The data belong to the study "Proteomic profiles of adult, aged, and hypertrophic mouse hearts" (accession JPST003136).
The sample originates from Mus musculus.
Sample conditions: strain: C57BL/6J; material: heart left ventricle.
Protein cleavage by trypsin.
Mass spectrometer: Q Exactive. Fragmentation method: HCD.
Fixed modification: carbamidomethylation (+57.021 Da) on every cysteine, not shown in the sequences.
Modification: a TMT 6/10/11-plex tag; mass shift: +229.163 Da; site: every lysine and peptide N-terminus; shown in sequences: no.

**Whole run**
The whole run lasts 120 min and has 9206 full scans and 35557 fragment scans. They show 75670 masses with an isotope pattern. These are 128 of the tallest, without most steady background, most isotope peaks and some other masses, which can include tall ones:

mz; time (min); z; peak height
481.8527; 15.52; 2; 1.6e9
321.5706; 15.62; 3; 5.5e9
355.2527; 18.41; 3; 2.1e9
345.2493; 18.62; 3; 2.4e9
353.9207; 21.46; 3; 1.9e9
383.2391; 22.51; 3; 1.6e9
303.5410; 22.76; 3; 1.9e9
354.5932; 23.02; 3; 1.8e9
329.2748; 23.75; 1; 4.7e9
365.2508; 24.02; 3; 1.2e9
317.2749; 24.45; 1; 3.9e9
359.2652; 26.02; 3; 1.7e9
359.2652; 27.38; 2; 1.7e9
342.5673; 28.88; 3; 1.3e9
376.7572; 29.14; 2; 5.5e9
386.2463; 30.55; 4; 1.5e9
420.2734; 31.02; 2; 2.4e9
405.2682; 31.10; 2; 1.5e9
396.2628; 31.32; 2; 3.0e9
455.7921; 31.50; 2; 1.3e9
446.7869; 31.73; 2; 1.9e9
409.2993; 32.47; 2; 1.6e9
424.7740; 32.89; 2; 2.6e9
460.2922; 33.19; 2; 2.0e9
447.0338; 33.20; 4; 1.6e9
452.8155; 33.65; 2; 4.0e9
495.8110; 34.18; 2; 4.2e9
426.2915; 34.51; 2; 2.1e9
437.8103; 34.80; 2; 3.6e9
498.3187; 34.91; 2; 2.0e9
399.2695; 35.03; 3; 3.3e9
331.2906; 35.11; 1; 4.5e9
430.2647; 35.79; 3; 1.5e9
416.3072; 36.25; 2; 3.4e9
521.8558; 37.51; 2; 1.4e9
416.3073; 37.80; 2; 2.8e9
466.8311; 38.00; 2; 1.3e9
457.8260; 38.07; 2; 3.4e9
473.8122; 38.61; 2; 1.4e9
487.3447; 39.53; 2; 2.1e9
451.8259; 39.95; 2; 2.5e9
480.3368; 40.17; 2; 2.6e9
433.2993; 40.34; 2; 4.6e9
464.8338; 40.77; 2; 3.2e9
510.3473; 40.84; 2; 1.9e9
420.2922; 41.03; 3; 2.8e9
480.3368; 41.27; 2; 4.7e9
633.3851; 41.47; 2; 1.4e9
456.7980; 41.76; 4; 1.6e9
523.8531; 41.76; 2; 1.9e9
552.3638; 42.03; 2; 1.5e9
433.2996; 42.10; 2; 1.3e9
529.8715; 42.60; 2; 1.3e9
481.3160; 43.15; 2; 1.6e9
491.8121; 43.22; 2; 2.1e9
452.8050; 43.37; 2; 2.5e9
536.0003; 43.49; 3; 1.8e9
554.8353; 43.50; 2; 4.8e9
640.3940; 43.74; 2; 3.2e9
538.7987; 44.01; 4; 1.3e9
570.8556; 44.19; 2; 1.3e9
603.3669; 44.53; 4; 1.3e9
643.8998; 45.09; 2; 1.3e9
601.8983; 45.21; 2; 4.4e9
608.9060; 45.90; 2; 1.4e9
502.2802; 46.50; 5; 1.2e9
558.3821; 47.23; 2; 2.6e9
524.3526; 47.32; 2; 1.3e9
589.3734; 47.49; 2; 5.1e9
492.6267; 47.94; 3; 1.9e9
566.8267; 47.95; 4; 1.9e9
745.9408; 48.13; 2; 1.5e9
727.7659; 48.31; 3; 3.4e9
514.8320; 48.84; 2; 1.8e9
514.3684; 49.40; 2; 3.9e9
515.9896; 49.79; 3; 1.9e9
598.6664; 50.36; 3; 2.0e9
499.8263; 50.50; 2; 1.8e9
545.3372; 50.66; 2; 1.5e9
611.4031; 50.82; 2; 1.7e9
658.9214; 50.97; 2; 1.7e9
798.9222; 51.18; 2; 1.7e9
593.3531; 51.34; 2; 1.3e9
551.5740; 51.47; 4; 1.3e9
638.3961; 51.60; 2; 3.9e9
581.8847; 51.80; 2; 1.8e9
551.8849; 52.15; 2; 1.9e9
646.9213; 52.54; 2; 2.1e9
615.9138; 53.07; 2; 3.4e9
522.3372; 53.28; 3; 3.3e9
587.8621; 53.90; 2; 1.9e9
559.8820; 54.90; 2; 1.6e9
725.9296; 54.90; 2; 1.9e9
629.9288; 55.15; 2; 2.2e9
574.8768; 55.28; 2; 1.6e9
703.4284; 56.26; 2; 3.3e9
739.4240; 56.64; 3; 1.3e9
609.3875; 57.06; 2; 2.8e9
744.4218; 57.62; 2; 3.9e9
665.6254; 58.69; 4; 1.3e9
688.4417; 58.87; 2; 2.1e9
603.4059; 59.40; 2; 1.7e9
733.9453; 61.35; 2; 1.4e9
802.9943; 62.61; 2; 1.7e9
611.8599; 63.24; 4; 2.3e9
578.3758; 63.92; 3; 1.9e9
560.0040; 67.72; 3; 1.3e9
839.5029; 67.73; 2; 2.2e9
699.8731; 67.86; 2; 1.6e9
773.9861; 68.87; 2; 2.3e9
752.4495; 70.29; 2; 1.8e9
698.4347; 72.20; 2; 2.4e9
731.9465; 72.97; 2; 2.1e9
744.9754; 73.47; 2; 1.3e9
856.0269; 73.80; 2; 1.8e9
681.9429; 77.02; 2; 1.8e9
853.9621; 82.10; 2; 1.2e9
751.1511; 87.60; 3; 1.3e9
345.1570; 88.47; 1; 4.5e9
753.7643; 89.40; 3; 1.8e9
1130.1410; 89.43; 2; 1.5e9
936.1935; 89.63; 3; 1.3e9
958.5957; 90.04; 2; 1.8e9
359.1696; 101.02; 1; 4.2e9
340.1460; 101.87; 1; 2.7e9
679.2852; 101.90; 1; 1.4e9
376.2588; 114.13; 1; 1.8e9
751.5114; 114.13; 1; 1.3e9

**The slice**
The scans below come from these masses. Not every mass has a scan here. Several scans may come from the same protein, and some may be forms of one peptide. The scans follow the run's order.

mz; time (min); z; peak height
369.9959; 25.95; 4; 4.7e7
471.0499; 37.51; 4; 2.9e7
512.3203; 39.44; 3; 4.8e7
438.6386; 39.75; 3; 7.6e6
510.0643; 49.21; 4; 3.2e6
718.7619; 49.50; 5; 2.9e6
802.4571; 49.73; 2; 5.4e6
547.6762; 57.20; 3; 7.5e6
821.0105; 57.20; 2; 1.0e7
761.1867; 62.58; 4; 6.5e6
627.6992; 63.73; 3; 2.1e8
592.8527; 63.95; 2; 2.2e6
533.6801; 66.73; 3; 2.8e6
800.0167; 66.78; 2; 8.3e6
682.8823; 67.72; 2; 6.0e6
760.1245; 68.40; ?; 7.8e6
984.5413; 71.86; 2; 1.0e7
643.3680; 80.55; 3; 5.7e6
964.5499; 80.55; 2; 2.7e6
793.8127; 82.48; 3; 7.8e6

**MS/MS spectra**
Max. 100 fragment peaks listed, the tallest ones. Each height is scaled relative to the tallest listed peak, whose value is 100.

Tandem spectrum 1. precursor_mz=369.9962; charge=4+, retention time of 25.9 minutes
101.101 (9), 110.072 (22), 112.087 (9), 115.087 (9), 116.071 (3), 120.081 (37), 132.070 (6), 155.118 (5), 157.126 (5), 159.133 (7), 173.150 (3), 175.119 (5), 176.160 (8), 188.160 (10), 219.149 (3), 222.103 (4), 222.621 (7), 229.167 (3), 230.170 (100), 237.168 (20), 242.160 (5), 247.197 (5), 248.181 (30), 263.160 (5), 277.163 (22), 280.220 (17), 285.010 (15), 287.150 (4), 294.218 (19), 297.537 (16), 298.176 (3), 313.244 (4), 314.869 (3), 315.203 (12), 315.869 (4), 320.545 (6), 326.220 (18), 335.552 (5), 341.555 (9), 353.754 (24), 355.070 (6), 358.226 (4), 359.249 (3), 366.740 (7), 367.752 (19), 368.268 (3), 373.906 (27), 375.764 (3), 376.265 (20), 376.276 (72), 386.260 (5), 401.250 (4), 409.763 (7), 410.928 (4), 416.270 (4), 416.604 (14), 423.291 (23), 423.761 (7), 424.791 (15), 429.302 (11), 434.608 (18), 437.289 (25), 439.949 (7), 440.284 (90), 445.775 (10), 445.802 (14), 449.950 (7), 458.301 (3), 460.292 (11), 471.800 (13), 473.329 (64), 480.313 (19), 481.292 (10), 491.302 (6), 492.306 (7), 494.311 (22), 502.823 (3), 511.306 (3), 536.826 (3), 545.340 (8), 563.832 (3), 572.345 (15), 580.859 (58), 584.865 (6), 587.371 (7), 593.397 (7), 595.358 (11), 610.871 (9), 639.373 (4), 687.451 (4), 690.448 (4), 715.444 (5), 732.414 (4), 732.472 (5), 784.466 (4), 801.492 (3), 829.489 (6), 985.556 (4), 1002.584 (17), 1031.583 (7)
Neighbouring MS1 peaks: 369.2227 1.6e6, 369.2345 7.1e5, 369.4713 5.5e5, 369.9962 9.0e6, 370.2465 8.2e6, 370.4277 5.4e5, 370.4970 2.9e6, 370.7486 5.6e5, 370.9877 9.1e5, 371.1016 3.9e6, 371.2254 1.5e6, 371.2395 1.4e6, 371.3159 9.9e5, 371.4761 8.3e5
Peaks accounted for:
| m/z | ion |
|---|---|
| 376.28 | y1+ +K |
| 473.33 | y2+ +P |
| 237.17 | y2++ |
| 587.37 | y3+ +N |
| 294.22 | b1++ +K |
| 502.82 | b5++ |
| 359.25 | y1-NH3+ |
| 120.08 | immonium F |
| 230.17 | tag ion |
Top hit: KVGFNPK [80%]

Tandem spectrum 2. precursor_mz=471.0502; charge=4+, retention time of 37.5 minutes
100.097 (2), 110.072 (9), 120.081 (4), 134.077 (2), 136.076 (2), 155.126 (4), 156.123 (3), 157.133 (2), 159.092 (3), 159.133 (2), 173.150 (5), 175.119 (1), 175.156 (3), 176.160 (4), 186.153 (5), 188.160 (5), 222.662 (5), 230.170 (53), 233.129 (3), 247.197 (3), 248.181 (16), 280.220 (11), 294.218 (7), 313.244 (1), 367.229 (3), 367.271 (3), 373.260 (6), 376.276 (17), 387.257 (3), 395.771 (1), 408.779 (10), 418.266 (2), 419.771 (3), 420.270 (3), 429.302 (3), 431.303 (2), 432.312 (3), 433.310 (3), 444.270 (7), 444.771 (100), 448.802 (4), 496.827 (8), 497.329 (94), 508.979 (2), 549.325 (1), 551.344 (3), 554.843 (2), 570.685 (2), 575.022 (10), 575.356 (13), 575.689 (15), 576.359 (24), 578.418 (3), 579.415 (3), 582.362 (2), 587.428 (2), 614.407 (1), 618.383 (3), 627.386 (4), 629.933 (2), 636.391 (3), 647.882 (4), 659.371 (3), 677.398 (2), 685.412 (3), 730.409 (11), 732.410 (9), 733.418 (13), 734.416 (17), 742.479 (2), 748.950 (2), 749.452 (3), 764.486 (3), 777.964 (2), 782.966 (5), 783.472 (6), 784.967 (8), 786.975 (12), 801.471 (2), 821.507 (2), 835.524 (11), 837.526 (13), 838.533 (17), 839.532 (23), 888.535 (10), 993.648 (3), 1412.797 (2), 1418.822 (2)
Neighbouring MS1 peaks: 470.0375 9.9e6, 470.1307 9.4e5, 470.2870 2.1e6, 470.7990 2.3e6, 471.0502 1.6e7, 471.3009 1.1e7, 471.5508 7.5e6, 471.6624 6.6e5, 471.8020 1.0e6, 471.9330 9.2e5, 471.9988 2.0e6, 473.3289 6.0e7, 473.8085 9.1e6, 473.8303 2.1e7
Peaks accounted for:
| m/z | ion |
|---|---|
| 376.28 | y1+ +K |
| 367.27 | y2++ +K |
| 448.80 | y3++ +Y |
| 993.65 | y4+ +P |
| 497.33 | y4++ |
| 554.84 | y5++ +D |
| 647.88 | y6++ +W |
| 587.43 | b1+ +K |
| 294.22 | b1++ |
| 387.26 | b2++ +W |
| 888.54 | b3+ +D |
| 444.77 | b3++ |
| 618.38 | internal PYK |
| 136.08 | immonium Y |
| 159.09 | immonium W |
| 230.17 | tag ion |
Top hit: KWDPYKK [99%]

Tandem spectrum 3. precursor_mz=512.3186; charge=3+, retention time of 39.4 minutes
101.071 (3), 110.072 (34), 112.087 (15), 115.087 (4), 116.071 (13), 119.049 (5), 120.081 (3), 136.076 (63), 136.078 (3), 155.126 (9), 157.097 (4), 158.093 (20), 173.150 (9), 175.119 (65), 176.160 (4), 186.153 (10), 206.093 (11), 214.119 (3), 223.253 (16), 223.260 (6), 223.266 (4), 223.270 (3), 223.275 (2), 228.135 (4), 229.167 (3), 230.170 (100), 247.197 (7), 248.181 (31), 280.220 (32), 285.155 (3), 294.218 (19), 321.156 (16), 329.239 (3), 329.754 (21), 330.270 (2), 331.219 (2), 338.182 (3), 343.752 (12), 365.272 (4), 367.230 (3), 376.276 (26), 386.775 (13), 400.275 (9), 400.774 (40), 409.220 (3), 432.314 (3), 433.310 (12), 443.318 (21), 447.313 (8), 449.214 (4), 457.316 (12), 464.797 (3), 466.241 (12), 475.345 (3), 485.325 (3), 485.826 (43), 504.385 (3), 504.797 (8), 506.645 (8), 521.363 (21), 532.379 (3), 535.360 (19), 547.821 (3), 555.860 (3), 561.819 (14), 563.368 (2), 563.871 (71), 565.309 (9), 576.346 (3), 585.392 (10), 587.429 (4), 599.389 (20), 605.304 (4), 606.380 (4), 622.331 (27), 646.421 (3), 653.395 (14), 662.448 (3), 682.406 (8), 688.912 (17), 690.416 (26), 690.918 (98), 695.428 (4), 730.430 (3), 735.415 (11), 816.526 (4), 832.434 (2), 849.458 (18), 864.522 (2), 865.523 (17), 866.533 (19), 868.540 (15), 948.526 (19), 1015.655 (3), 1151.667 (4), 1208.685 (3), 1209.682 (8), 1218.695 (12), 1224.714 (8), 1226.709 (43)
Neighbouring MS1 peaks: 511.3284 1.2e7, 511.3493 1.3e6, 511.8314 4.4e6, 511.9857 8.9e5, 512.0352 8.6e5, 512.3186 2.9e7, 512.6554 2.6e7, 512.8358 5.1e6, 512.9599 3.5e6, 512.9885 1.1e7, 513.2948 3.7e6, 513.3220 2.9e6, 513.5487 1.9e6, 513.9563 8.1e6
Peaks accounted for:
| m/z | ion |
|---|---|
| 175.12 | y1+ +R |
| 338.18 | y2+ +Y |
| 409.22 | y3+ +A |
| 466.24 | y4+ +G |
| 565.31 | y5+ +V |
| 622.33 | y6+ +G |
| 735.42 | y7+ +L |
| 849.46 | y8+ +N |
| 948.53 | y9+ +V |
| 587.43 | b1+ +K |
| 294.22 | b1++ |
| 343.75 | b2++ +V |
| 400.77 | b3++ +N |
| 457.32 | b4++ +L |
| 485.83 | b5++ +G |
| 535.36 | b6++ +V |
| 563.87 | b7++ +G |
| 599.39 | b8++ +A |
| 158.09 | y1-NH3+ |
| 321.16 | y2-NH3+ |
| 449.21 | y4-NH3+ |
| 605.30 | y6-NH3+ |
| 832.43 | y8-NH3+ |
| 506.65 | precursor-NH3+++ |
| 214.12 | internal GVG |
| 228.14 | internal VGA |
| 285.16 | internal NLG |
| 112.09 | immonium R-NH3 |
| 136.08 | immonium Y |
| 230.17 | tag ion |
Top hit: KVNLGVGAYR [99%]

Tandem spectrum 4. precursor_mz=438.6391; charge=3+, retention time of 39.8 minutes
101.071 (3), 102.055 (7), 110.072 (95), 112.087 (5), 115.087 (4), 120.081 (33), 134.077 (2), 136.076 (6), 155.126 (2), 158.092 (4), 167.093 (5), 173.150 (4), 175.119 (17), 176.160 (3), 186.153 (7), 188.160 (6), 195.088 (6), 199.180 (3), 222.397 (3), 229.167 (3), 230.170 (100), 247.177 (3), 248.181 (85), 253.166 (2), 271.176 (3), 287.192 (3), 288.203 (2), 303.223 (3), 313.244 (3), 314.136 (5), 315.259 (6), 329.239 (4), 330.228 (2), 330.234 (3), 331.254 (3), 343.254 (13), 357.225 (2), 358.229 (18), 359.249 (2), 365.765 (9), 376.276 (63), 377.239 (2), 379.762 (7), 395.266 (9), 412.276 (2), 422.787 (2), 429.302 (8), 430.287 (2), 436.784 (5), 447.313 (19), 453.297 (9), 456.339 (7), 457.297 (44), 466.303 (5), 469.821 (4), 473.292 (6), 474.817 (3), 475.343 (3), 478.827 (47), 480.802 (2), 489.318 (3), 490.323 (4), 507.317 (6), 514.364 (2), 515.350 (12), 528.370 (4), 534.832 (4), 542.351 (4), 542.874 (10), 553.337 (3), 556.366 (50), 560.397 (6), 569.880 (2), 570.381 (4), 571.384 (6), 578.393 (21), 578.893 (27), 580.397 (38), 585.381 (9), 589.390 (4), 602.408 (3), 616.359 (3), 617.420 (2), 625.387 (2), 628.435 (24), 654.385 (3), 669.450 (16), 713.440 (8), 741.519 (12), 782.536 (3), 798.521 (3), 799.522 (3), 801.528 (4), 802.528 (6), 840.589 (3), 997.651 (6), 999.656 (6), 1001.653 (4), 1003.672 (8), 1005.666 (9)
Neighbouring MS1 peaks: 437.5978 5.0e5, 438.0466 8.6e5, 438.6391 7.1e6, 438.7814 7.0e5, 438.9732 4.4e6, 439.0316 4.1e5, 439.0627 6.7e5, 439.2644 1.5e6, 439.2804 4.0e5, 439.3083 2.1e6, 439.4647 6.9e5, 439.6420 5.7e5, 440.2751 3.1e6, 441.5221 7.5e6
Peaks accounted for:
| m/z | ion |
|---|---|
| 376.28 | y1+ +K |
| 514.36 | y7++ |
| 287.19 | b1+ +G |
| 358.23 | b2+ +A |
| 457.30 | b3+ +V |
| 556.37 | b4+ +V |
| 669.45 | b5+ +I |
| 782.54 | b6+ +L |
| 469.82 | b7++ +R |
| 359.25 | y1-NH3+ |
| 515.35 | y2-NH3+ |
| 628.44 | y3-NH3+ |
| 741.52 | y4-NH3+ |
| 840.59 | y5-NH3+ |
| 330.23 | a2+ |
| 528.37 | a4+ |
| 112.09 | immonium R-NH3 |
| 230.17 | tag ion |
Top hit: GAVVILRK [99%]

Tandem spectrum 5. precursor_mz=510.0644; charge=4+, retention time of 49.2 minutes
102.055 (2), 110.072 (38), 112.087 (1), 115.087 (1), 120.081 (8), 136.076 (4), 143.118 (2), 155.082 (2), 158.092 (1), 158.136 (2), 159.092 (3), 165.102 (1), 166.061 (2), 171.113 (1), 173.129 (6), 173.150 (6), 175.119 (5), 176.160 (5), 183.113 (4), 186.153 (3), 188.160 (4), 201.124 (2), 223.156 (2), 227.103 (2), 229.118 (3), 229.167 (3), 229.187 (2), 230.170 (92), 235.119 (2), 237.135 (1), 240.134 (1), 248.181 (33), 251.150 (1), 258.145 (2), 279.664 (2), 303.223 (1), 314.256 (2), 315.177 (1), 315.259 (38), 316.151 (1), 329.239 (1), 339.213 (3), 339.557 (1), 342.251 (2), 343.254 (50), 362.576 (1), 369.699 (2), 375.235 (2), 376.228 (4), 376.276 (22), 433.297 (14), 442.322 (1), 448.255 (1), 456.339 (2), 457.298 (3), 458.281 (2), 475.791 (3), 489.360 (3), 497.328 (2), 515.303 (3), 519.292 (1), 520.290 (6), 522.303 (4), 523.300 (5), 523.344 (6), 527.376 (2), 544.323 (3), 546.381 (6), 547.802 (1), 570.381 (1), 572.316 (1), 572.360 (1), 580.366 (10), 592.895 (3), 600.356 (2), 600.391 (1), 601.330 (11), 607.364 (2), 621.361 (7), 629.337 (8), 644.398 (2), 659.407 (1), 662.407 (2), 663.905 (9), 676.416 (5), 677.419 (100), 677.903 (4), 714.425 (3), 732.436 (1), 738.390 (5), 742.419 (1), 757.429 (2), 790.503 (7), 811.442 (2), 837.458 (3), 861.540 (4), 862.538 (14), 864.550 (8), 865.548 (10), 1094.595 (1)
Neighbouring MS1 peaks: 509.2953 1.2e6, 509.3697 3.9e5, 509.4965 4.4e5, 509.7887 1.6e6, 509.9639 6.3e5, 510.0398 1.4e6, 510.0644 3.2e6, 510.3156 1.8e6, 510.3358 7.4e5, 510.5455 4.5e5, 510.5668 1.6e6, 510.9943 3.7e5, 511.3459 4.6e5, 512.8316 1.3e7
Peaks accounted for: -
Top hit: no reliable match

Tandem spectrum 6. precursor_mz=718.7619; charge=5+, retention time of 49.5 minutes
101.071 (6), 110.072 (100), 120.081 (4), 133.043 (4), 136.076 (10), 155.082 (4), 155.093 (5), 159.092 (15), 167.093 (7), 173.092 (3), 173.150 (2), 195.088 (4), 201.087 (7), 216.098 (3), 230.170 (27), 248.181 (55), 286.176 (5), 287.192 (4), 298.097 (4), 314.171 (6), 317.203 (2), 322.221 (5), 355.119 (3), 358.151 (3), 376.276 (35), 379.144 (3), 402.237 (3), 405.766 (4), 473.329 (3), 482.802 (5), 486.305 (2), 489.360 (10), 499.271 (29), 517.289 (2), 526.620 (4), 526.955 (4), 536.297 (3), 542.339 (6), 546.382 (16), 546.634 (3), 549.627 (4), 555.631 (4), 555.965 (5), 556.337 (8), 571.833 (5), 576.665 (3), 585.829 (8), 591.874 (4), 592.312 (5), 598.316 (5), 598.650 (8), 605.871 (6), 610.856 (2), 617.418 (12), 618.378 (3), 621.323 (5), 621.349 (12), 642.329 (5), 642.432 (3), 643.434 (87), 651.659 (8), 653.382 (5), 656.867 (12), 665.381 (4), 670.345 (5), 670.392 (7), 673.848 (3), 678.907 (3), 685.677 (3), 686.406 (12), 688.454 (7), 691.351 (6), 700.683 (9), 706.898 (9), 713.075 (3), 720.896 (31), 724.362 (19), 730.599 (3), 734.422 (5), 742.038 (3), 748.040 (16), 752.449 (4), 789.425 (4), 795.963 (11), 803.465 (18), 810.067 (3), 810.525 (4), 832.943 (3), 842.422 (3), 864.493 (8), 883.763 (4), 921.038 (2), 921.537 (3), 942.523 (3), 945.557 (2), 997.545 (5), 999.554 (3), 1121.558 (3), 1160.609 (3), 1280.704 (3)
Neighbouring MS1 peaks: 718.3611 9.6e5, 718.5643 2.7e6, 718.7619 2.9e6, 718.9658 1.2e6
Peaks accounted for: -
Top hit: not identified

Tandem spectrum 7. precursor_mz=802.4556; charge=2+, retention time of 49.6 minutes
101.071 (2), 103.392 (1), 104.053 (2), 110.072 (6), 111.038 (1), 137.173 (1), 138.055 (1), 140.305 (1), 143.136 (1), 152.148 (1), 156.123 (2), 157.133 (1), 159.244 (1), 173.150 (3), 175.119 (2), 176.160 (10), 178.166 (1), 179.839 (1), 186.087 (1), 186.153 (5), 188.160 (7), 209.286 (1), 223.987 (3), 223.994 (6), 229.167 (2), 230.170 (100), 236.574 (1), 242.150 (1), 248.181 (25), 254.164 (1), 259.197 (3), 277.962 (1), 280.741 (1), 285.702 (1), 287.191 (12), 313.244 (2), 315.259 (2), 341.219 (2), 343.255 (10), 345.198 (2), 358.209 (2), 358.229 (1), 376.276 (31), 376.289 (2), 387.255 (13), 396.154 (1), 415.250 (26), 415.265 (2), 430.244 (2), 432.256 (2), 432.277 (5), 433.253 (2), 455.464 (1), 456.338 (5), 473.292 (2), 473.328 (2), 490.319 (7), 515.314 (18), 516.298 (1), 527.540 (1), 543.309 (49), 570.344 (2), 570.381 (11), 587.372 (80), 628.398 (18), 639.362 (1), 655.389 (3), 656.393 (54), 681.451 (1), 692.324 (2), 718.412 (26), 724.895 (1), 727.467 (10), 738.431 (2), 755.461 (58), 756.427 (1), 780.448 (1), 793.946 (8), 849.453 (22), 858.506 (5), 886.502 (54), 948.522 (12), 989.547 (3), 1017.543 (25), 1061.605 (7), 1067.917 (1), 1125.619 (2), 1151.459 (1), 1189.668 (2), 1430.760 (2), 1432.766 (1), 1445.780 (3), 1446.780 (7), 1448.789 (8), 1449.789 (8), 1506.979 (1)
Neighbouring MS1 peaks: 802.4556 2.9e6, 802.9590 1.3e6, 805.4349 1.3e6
Peaks accounted for:
| m/z | ion |
|---|---|
| 376.28 | y1+ +K |
| 490.32 | y2+ +N |
| 587.37 | y3+ +P |
| 718.41 | y4+ +M |
| 849.45 | y5+ +M |
| 948.52 | y6+ +V |
| 1061.61 | y7+ +L |
| 1189.67 | y8+ +Q |
| 287.19 | b1+ +G |
| 415.25 | b2+ +Q |
| 543.31 | b3+ +Q |
| 656.39 | b4+ +L |
| 755.46 | b5+ +V |
| 886.50 | b6+ +M |
| 1017.54 | b7+ +M |
| 473.29 | y2-NH3+ |
| 570.34 | y3-NH3+ |
| 639.36 | b4-NH3+ |
| 738.43 | b5-NH3+ |
| 259.20 | a1+ |
| 387.26 | a2+ |
| 515.31 | a3+ |
| 628.40 | a4+ |
| 727.47 | a5+ |
| 858.51 | a6+ |
| 989.55 | a7+ |
| 793.95 | precursor-NH3++ |
| 242.15 | internal QL |
| 341.22 | internal QLV |
| 101.07 | immonium Q |
| 104.05 | immonium M |
| 230.17 | tag ion |
Top hit: GQQLVMMPNK [99%]

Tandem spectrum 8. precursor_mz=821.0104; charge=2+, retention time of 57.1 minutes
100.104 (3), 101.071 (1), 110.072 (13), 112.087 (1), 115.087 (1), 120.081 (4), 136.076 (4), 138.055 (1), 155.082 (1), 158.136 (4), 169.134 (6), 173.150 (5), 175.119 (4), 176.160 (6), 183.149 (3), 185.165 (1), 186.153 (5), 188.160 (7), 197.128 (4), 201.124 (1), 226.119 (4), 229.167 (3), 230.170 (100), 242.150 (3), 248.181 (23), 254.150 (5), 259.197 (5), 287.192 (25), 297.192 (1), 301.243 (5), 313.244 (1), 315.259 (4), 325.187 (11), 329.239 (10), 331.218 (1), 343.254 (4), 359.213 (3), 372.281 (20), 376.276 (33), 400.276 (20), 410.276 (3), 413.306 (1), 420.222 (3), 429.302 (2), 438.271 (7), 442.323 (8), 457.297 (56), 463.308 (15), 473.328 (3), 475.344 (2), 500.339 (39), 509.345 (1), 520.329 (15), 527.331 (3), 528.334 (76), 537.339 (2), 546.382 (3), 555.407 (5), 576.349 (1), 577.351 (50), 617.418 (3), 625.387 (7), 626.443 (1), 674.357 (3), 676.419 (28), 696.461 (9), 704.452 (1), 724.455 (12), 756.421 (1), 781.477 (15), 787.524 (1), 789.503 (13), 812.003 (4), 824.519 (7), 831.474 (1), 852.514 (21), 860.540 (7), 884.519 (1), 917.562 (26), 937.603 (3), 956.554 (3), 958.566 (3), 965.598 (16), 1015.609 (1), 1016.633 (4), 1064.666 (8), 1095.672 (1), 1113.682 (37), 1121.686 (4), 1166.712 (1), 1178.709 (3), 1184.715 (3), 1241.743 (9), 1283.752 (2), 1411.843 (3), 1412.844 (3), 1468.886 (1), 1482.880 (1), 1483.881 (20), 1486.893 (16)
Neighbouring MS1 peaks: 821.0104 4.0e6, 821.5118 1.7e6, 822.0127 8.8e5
Peaks accounted for:
| m/z | ion |
|---|---|
| 376.28 | y1+ +K |
| 463.31 | y2+ +S |
| 520.33 | y3+ +G |
| 577.35 | y4+ +G |
| 676.42 | y5+ +V |
| 789.50 | y6+ +L |
| 860.54 | y7+ +A |
| 917.56 | y8+ +G |
| 1016.63 | y9+ +V |
| 1113.68 | y10+ +P |
| 1184.72 | y11+ +A |
| 1241.74 | y12+ +G |
| 287.19 | b1+ +G |
| 400.28 | b2+ +L |
| 457.30 | b3+ +G |
| 528.33 | b4+ +A |
| 625.39 | b5+ +P |
| 724.46 | b6+ +V |
| 781.48 | b7+ +G |
| 852.51 | b8+ +A |
| 965.60 | b9+ +L |
| 1064.67 | b10+ +V |
| 1121.69 | b11+ +G |
| 1178.71 | b12+ +G |
| 1095.67 | y10-H2O+ |
| 1166.71 | y11-H2O+ |
| 259.20 | a1+ |
| 372.28 | a2+ |
| 429.30 | a3+ |
| 500.34 | a4+ |
| 696.46 | a6+ |
| 824.52 | a8+ |
| 937.60 | a9+ |
| 812.00 | precursor-H2O++ |
| 169.13 | internal PV-CO |
| 197.13 | internal PV |
| 226.12 | internal GAP |
| 242.15 | internal LGA |
| 254.15 | internal PVG |
| 325.19 | internal GAPV |
| 438.27 | internal PVGAL |
| 537.34 | internal PVGALV |
| 230.17 | tag ion |
Top hit: GLGAPVGALVGGSK [99%]

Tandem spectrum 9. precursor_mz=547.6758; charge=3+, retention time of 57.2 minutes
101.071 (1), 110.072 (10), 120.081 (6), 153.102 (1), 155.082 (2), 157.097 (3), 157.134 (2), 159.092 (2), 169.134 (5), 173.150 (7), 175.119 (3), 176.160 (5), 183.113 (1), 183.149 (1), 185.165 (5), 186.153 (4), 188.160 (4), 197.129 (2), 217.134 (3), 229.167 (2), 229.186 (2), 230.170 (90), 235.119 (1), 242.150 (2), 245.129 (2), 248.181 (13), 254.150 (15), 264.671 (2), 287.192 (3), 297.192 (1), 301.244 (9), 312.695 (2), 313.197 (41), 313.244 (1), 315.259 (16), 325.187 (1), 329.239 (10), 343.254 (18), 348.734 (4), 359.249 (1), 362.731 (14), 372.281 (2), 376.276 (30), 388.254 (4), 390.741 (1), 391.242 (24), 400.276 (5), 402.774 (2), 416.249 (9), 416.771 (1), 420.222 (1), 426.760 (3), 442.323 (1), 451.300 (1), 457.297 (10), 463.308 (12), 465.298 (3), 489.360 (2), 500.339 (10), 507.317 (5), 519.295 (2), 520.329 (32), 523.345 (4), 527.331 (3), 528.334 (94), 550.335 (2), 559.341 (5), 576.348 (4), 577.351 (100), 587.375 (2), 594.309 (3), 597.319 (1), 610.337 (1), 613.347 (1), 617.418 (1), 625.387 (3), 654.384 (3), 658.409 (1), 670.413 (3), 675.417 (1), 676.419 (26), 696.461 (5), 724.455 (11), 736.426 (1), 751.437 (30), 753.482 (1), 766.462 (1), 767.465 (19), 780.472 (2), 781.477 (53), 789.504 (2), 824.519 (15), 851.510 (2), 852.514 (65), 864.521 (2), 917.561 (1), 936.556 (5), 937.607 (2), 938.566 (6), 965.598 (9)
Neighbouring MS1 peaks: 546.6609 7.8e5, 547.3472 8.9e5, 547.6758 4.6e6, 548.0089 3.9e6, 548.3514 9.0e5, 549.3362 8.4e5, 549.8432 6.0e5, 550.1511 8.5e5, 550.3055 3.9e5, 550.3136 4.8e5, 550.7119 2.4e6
The same neutral mass as scan 8, in a different charge state and at about the same time. The peaks in common include scan 8's b9+, y1+, y2+, y3+, y4+, y5+, y6+ and y8+.
Peaks accounted for:
| m/z | ion |
|---|---|
| 376.28 | y1+ +K |
| 463.31 | y2+ +S |
| 520.33 | y3+ +G |
| 577.35 | y4+ +G |
| 676.42 | y5+ +V |
| 789.50 | y6+ +L |
| 917.56 | y8+ +GA |
| 287.19 | b1+ +G |
| 400.28 | b2+ +L |
| 457.30 | b3+ +G |
| 528.33 | b4+ +A |
| 625.39 | b5+ +P |
| 724.46 | b6+ +V |
| 781.48 | b7+ +G |
| 852.51 | b8+ +A |
| 965.60 | b9+ +L |
| 359.25 | y1-NH3+ |
| 559.34 | y4-H2O+ |
| 658.41 | y5-H2O+ |
| 372.28 | a2+ |
| 500.34 | a4+ |
| 696.46 | a6+ |
| 753.48 | a7+ |
| 824.52 | a8+ |
| 937.61 | a9+ |
| 157.10 | internal VG |
| 169.13 | internal PV-CO |
| 197.13 | internal PV |
| 242.15 | internal LGA |
| 254.15 | internal PVG |
| 325.19 | internal GAPV |
| 230.17 | tag ion |
Top hit: GLGAPVGALVGGSK [99%]

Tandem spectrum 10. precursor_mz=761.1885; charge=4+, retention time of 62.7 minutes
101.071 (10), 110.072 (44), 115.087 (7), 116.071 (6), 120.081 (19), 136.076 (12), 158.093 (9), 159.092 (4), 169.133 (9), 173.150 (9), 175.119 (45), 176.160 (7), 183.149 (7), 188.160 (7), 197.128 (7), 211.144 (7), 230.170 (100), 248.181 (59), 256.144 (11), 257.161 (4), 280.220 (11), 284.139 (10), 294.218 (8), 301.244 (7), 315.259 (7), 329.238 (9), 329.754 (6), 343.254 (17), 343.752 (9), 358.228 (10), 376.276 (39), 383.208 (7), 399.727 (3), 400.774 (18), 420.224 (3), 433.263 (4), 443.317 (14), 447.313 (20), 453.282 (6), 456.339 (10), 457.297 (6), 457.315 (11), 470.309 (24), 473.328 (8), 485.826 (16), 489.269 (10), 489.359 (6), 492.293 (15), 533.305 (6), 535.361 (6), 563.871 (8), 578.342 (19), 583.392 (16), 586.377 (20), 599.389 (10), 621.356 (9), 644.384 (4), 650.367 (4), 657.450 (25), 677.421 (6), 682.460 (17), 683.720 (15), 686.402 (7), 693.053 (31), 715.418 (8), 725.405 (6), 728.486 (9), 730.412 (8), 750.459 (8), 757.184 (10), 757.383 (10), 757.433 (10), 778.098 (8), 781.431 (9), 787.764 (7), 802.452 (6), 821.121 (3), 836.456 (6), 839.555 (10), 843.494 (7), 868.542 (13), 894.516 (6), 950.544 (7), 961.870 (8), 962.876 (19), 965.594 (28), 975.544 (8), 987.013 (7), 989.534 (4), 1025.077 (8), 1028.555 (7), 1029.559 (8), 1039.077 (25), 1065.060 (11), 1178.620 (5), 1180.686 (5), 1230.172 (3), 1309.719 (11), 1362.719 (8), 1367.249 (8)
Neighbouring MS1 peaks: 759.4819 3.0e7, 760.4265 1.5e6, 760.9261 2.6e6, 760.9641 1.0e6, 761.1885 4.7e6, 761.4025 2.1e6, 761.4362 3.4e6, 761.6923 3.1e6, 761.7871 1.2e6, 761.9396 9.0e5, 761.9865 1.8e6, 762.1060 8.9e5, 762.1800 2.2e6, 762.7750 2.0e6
Against scan 3, this peptide measures about 1506.79 Da heavier. The peaks in common include scan 3's b2++, b3++, b4++, b5++, b6++, b7++, b8++ and y1+.
Peaks accounted for:
| m/z | ion |
|---|---|
| 175.12 | y1+ +R |
| 470.31 | y4+ +PVV |
| 583.39 | y5+ +L |
| 682.46 | y6+ +V |
| 868.54 | y7+ +W |
| 965.59 | y8+ +P |
| 1180.69 | y10+ +SQ |
| 1309.72 | y11+ +E |
| 987.01 | y17++ |
| 1065.06 | y19++ +GV |
| 1178.62 | y21++ +NL |
| 294.22 | b1++ +K |
| 343.75 | b2++ +V |
| 400.77 | b3++ +N |
| 457.32 | b4++ +L |
| 485.83 | b5++ +G |
| 535.36 | b6++ +V |
| 563.87 | b7++ +G |
| 599.39 | b8++ +A |
| 578.34 | b12+++ |
| 621.36 | b13+++ +E |
| 650.37 | b14+++ +S |
| 1039.08 | b15++ +Q |
| 693.05 | b15+++ |
| 725.41 | b16+++ +P |
| 1230.17 | b18++ +WV |
| 158.09 | y1-NH3+ |
| 257.16 | y2-NH3+ |
| 453.28 | y4-NH3+ |
| 750.46 | b10-NH3++ |
| 383.21 | internal PWV |
| 101.07 | immonium Q |
| 136.08 | immonium Y |
| 159.09 | immonium W |
| 230.17 | tag ion |
Top hit: KVNLGVGAYRTDESQPWVLPVVR [99%]

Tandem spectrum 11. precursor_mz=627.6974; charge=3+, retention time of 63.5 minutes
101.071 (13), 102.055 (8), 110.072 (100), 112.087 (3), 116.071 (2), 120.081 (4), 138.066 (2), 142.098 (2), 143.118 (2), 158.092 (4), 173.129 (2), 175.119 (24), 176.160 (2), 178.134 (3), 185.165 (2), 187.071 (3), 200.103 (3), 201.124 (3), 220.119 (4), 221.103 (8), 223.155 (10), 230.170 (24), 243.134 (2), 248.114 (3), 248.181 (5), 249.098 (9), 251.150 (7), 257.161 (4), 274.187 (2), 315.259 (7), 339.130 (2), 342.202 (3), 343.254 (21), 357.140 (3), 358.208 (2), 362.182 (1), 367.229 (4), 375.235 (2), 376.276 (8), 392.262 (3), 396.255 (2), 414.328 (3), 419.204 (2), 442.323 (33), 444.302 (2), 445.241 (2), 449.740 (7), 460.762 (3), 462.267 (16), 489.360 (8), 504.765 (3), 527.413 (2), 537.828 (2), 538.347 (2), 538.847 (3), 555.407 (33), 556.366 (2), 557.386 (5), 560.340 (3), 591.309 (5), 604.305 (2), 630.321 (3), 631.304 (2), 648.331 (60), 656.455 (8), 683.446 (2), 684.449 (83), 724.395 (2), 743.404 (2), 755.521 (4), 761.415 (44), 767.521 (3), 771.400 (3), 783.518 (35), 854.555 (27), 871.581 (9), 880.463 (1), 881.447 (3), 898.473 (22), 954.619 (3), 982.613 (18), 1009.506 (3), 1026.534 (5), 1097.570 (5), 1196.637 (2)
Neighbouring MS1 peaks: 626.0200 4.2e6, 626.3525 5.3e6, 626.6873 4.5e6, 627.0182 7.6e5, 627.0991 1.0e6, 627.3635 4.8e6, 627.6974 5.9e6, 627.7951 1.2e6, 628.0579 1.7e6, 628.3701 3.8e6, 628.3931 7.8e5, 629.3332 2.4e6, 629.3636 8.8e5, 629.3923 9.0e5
Peaks accounted for: -
Top hit: none found
Several fragments fit a peptide of similar m/z: LVLEVAQHLGESTVR (3+), giving y1+ 175.12, y2+ 274.19, y3+ 375.24, b2+ 442.32, y4+ 462.27, b3+ 555.41, y5+ 591.31, y6+ 648.33, b4+ 684.45, y7+ 761.42, b5+ 783.52, b6+ 854.56, y8+ 898.47, b7+ 982.61, y9+ 1026.53, y10+ 1097.57, y11+ 1196.64

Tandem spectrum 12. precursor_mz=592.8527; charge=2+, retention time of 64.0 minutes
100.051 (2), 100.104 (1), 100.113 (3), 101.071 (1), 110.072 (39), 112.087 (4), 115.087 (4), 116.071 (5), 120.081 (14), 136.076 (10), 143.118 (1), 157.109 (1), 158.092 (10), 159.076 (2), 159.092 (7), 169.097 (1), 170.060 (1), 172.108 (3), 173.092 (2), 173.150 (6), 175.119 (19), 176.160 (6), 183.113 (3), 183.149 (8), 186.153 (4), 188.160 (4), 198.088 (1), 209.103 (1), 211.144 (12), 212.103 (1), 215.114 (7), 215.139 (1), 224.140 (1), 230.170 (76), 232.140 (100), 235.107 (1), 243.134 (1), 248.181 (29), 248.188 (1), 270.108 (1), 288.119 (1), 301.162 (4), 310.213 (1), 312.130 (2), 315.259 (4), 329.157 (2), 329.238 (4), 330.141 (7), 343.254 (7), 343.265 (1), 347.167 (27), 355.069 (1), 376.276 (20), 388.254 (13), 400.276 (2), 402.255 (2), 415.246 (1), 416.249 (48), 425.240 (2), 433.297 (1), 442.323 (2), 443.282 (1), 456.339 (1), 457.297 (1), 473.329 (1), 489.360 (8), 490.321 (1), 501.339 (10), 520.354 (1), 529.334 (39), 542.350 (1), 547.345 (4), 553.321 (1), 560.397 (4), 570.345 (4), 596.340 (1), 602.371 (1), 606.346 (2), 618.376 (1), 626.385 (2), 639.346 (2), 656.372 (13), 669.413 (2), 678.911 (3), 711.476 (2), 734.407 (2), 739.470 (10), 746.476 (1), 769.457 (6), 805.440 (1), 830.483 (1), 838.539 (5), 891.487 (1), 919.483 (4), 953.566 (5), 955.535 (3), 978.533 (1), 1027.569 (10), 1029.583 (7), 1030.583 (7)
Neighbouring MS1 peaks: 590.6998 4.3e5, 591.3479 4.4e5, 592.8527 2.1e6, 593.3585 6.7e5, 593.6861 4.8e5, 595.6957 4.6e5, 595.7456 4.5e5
Peaks accounted for:
| m/z | ion |
|---|---|
| 175.12 | y1+ +R |
| 232.14 | y2+ +G |
| 347.17 | y3+ +N[+0.9840] |
| 656.37 | y6+ +PLV |
| 769.46 | y7+ +I |
| 416.25 | b1+ +W |
| 529.33 | b2+ +I |
| 626.39 | b3+ +P |
| 739.47 | b4+ +L |
| 838.54 | b5+ +V |
| 953.57 | b6+ +N[+0.9840] |
| 157.11 | y1-H2O+ |
| 158.09 | y1-NH3+ |
| 215.11 | y2-NH3+ |
| 329.16 | y3-H2O+ |
| 330.14 | y3-NH3+ |
| 639.35 | y6-NH3+ |
| 388.25 | a1+ |
| 501.34 | a2+ |
| 711.48 | a4+ |
| 183.15 | internal IP-CO |
| 211.14 | internal IP |
| 310.21 | internal PLV |
| 425.24 | internal PLVN[+0.9840] |
| 112.09 | immonium R-NH3 |
| 159.09 | immonium W |
| 230.17 | tag ion |
Top hit: WIPLVN[+0.9840]GR [99%]

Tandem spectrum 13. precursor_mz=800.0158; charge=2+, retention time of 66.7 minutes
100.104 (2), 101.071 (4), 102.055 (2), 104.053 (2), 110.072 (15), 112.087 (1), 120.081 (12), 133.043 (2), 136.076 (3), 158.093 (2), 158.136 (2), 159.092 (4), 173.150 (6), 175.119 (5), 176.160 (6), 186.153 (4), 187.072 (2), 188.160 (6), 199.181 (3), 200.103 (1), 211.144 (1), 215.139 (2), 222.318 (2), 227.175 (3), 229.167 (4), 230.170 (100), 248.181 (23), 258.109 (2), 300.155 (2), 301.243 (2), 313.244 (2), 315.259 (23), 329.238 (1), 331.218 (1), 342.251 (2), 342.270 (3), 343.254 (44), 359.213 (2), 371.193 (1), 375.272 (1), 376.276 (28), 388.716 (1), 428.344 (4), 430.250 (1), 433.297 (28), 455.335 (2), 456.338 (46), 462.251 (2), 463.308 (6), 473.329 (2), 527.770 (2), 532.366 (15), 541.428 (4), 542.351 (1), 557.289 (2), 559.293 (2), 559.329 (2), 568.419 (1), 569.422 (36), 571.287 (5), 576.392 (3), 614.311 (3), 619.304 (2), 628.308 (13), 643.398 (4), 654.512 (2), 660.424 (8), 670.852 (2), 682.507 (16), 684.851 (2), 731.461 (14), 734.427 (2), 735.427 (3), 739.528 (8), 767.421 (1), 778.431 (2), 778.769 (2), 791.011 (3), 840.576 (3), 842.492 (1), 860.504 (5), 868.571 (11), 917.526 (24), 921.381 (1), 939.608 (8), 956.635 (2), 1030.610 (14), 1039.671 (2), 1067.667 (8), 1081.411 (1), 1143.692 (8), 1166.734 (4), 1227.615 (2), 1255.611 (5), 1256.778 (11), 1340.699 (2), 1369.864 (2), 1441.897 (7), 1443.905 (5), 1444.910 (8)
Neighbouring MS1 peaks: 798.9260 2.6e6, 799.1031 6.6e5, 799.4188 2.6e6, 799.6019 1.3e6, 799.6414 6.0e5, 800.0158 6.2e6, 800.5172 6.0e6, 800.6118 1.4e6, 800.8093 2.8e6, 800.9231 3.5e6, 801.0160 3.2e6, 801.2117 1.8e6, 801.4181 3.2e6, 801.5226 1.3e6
Peaks accounted for:
| m/z | ion |
|---|---|
| 376.28 | y1+ +K |
| 433.30 | y2+ +G |
| 532.37 | y3+ +V |
| 660.42 | y4+ +Q |
| 731.46 | y5+ +A |
| 860.50 | y6+ +E |
| 917.53 | y7+ +G |
| 1030.61 | y8+ +L |
| 1143.69 | y9+ +L |
| 1256.78 | y10+ +L |
| 343.25 | b1+ +I |
| 456.34 | b2+ +L |
| 569.42 | b3+ +L |
| 682.51 | b4+ +L |
| 739.53 | b5+ +G |
| 868.57 | b6+ +E |
| 939.61 | b7+ +A |
| 1067.67 | b8+ +Q |
| 1166.73 | b9+ +V |
| 643.40 | y4-NH3+ |
| 842.49 | y6-H2O+ |
| 315.26 | a1+ |
| 428.34 | a2+ |
| 541.43 | a3+ |
| 654.51 | a4+ |
| 840.58 | a6+ |
| 1039.67 | a8+ |
| 791.01 | precursor-H2O++ |
| 187.07 | internal GE |
| 199.18 | internal LL-CO |
| 200.10 | internal AQ |
| 227.18 | internal LL |
| 258.11 | internal GEA |
| 300.16 | internal LGE |
| 371.19 | internal LGEA |
| 101.07 | immonium Q |
| 102.06 | immonium E |
| 230.17 | tag ion |
Top hit: ILLLGEAQVGK [99%]

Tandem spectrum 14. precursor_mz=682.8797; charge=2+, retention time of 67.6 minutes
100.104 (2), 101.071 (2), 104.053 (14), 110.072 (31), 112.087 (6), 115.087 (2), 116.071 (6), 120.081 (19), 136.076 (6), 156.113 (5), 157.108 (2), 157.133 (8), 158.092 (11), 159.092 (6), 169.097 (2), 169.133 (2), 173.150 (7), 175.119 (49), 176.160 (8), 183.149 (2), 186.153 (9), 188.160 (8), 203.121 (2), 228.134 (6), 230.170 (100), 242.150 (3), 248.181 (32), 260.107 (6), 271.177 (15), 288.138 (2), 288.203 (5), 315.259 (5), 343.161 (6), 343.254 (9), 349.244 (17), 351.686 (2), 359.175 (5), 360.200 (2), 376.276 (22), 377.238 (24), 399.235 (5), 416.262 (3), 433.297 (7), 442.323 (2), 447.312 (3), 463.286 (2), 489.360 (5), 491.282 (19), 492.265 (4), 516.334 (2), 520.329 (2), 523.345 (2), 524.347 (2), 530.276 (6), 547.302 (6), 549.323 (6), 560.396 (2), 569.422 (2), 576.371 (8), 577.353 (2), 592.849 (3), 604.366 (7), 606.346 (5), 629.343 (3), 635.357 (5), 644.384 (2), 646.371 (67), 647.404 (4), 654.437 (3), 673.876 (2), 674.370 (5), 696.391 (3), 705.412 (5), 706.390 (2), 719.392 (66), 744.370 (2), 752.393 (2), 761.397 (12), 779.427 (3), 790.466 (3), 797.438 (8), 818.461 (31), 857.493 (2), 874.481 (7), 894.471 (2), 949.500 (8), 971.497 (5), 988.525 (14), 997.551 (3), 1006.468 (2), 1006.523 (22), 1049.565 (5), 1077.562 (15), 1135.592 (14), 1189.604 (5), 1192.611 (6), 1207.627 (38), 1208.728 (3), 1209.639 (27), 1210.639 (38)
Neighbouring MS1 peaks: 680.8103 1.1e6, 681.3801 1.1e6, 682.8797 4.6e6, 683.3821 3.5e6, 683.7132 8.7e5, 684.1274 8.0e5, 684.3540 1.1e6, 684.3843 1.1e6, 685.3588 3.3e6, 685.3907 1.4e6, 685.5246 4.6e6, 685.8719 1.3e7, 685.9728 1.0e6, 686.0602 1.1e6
Peaks accounted for:
| m/z | ion |
|---|---|
| 175.12 | y1+ +R |
| 288.20 | y2+ +I |
| 416.26 | y4+ +GA |
| 547.30 | y5+ +M |
| 646.37 | y6+ +V |
| 761.40 | y7+ +D |
| 874.48 | y8+ +L |
| 988.53 | y9+ +N |
| 377.24 | b1+ +F |
| 491.28 | b2+ +N |
| 604.37 | b3+ +L |
| 719.39 | b4+ +D |
| 818.46 | b5+ +V |
| 949.50 | b6+ +M |
| 1006.52 | b7+ +G |
| 1077.56 | b8+ +A |
| 157.11 | y1-H2O+ |
| 158.09 | y1-NH3+ |
| 271.18 | y2-NH3+ |
| 399.24 | y4-NH3+ |
| 530.28 | y5-NH3+ |
| 629.34 | y6-NH3+ |
| 744.37 | y7-NH3+ |
| 971.50 | y9-NH3+ |
| 349.24 | a1+ |
| 463.29 | a2+ |
| 576.37 | a3+ |
| 790.47 | a5+ |
| 1049.57 | a8+ |
| 673.88 | precursor-H2O++ |
| 674.37 | precursor-NH3++ |
| 228.13 | internal NL |
| 242.15 | internal GAI |
| 260.11 | internal MGA |
| 288.14 | internal VMG |
| 343.16 | internal NLD |
| 359.18 | internal VMGA |
| 104.05 | immonium M |
| 112.09 | immonium R-NH3 |
| 120.08 | immonium F |
| 230.17 | tag ion |
Top hit: FNLDVMGAIR [99%]

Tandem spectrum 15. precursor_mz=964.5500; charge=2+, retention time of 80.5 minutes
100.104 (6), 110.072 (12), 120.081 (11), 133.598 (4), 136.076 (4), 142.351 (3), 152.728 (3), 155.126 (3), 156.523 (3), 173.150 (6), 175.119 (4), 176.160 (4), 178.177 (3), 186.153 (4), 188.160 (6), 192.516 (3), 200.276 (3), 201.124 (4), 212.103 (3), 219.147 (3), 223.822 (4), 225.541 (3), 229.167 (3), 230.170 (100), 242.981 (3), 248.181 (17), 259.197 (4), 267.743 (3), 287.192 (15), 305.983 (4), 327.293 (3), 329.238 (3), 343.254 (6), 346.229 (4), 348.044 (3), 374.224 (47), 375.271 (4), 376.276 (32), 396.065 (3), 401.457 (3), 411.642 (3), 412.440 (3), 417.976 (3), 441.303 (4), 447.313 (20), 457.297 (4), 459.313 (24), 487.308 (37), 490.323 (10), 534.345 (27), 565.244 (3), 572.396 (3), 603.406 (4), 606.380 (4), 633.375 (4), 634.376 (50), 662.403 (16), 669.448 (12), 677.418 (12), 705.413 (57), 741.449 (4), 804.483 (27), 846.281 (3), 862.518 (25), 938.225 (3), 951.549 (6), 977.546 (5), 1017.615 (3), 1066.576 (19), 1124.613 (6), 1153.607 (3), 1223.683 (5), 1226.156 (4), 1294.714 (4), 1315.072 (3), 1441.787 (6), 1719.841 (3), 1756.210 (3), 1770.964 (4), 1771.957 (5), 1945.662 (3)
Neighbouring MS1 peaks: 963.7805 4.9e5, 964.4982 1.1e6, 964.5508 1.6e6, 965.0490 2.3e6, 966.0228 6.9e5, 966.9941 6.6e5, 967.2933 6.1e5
Peaks accounted for:
| m/z | ion |
|---|---|
| 376.28 | y1+ +K |
| 447.31 | y2+ +A |
| 534.35 | y3+ +S |
| 662.40 | y4+ +Q |
| 862.52 | y6+ +SI |
| 977.55 | y7+ +D |
| 1124.61 | y8+ +F |
| 1223.68 | y9+ +V |
| 1294.71 | y10+ +A |
| 1441.79 | y11+ +F |
| 287.19 | b1+ +G |
| 374.22 | b2+ +S |
| 487.31 | b3+ +I |
| 634.38 | b4+ +F |
| 705.41 | b5+ +A |
| 804.48 | b6+ +V |
| 951.55 | b7+ +F |
| 1066.58 | b8+ +D |
| 1153.61 | b9+ +S |
| 259.20 | a1+ |
| 346.23 | a2+ |
| 459.31 | a3+ |
| 606.38 | a4+ |
| 677.42 | a5+ |
| 201.12 | internal SI |
| 120.08 | immonium F |
| 230.17 | tag ion |
Top hit: GSIFAVFDSIQSAK [99%]

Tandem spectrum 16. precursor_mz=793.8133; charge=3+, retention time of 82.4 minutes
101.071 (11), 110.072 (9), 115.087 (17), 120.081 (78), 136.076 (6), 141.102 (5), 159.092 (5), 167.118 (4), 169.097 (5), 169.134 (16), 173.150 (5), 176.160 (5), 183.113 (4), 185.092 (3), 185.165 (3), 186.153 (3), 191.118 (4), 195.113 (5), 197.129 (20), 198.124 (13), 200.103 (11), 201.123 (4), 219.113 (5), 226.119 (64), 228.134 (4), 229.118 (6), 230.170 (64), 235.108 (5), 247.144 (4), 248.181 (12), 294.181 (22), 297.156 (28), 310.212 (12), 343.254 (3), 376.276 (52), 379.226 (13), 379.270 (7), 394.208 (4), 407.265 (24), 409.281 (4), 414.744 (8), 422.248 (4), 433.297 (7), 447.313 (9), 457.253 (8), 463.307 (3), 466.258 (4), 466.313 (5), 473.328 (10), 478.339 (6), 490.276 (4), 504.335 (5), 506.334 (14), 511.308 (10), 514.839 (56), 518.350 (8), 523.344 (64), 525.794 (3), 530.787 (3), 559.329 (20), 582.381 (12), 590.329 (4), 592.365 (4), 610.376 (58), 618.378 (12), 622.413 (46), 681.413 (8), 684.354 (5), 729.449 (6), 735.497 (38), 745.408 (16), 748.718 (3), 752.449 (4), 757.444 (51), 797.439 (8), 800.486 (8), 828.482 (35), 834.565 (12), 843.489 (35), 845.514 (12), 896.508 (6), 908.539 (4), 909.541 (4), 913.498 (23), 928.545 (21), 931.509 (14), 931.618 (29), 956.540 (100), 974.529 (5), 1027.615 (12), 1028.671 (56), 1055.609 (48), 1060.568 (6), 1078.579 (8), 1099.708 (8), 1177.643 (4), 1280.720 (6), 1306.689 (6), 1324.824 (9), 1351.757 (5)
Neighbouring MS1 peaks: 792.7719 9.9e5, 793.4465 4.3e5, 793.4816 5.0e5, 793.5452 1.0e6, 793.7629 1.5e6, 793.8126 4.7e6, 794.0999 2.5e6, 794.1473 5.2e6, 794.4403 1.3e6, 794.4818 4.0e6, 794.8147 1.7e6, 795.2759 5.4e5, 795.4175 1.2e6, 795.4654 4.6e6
Peaks accounted for:
| m/z | ion |
|---|---|
| 376.28 | y1+ +K |
| 523.34 | y2+ +F |
| 622.41 | y3+ +V |
| 735.50 | y4+ +L |
| 834.57 | y5+ +V |
| 931.62 | y6+ +P |
| 466.31 | y6++ |
| 1028.67 | y7+ +P |
| 514.84 | y7++ |
| 1099.71 | y8+ +A |
| 1324.82 | y10+ +PQ |
| 511.31 | b3+ +PPS |
| 610.38 | b4+ +V |
| 757.44 | b5+ +F |
| 828.48 | b6+ +A |
| 956.54 | b7+ +Q |
| 1055.61 | b8+ +V |
| 1280.72 | b10+ +PQ |
| 1351.76 | b11+ +A |
| 592.37 | b4-H2O+ |
| 582.38 | a4+ |
| 729.45 | a5+ |
| 800.49 | a6+ |
| 928.55 | a7+ |
| 1027.62 | a8+ |
| 141.10 | internal AP-CO |
| 167.12 | internal PP-CO |
| 169.10 | internal AP |
| 169.13 | internal VP-CO |
| 185.09 | internal PS |
| 191.12 | internal FA-CO |
| 195.11 | internal PP |
| 197.13 | internal VP |
| 198.12 | internal PQ-CO |
| 200.10 | internal AQ |
| 219.11 | internal FA |
| 226.12 | internal PQ |
| 228.13 | internal QV |
| 247.14 | internal VF |
| 294.18 | internal PPV |
| 297.16 | internal PQA |
| 310.21 | internal PVL |
| 394.21 | internal PQAP |
| 407.27 | internal PPVL |
| 409.28 | internal PVLV |
| 506.33 | internal PPVLV |
| 590.33 | internal PQAPPV |
| 101.07 | immonium Q |
| 120.08 | immonium F |
| 230.17 | tag ion |
Top hit: PPSVFAQVPQAPPVLVFK [99%]

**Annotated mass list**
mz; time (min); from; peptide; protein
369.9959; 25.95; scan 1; KVGFNPK (uncertain); Gspt1, if the peptide is right
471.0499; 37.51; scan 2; KWDPYKK; Fgb
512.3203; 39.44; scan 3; KVNLGVGAYR; Got1
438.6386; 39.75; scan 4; GAVVILRK; Itga7
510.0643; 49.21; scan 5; unlabelled; -
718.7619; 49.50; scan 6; unlabelled; -
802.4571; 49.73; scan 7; GQQLVMMPNK; Gspt1 (or a close relative)
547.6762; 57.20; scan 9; GLGAPVGALVGGSK; Tha1
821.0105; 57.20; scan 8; GLGAPVGALVGGSK; Tha1
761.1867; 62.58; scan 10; KVNLGVGAYRTDESQPWVLPVVR; Got1
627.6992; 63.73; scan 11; unlabelled; -
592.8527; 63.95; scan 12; WIPLVN[+0.9840]GR; Rhot2
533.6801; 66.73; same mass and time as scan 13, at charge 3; ILLLGEAQVGK; Rhot2
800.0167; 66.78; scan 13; ILLLGEAQVGK; Rhot2
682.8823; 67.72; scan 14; FNLDVMGAIR; Itga7
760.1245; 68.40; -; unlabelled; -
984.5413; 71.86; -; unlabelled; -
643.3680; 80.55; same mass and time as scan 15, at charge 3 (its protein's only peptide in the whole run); GSIFAVFDSIQSAK; Ssb (rests on one peptide)
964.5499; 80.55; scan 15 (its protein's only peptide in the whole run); GSIFAVFDSIQSAK; Ssb (rests on one peptide)
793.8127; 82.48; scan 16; PPSVFAQVPQAPPVLVFK; Got1

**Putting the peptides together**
- Scans 3, 10 and 16: 3 peptides of Aspartate aminotransferase, cytoplasmic (Got1, P05201). These scans cover residues 3-20 and 33-55 of its 413 residues.
- Scans 4 and 14: 2 peptides of Integrin alpha-7 (Itga7, Q61738). These scans cover residues 34-43 and 336-343 of its 1179 residues.
- Scans 12 and 13: 2 peptides of Mitochondrial Rho GTPase 2 (Rhot2, Q8JZN7). These scans cover residues 7-17 and 97-104 of its 620 residues.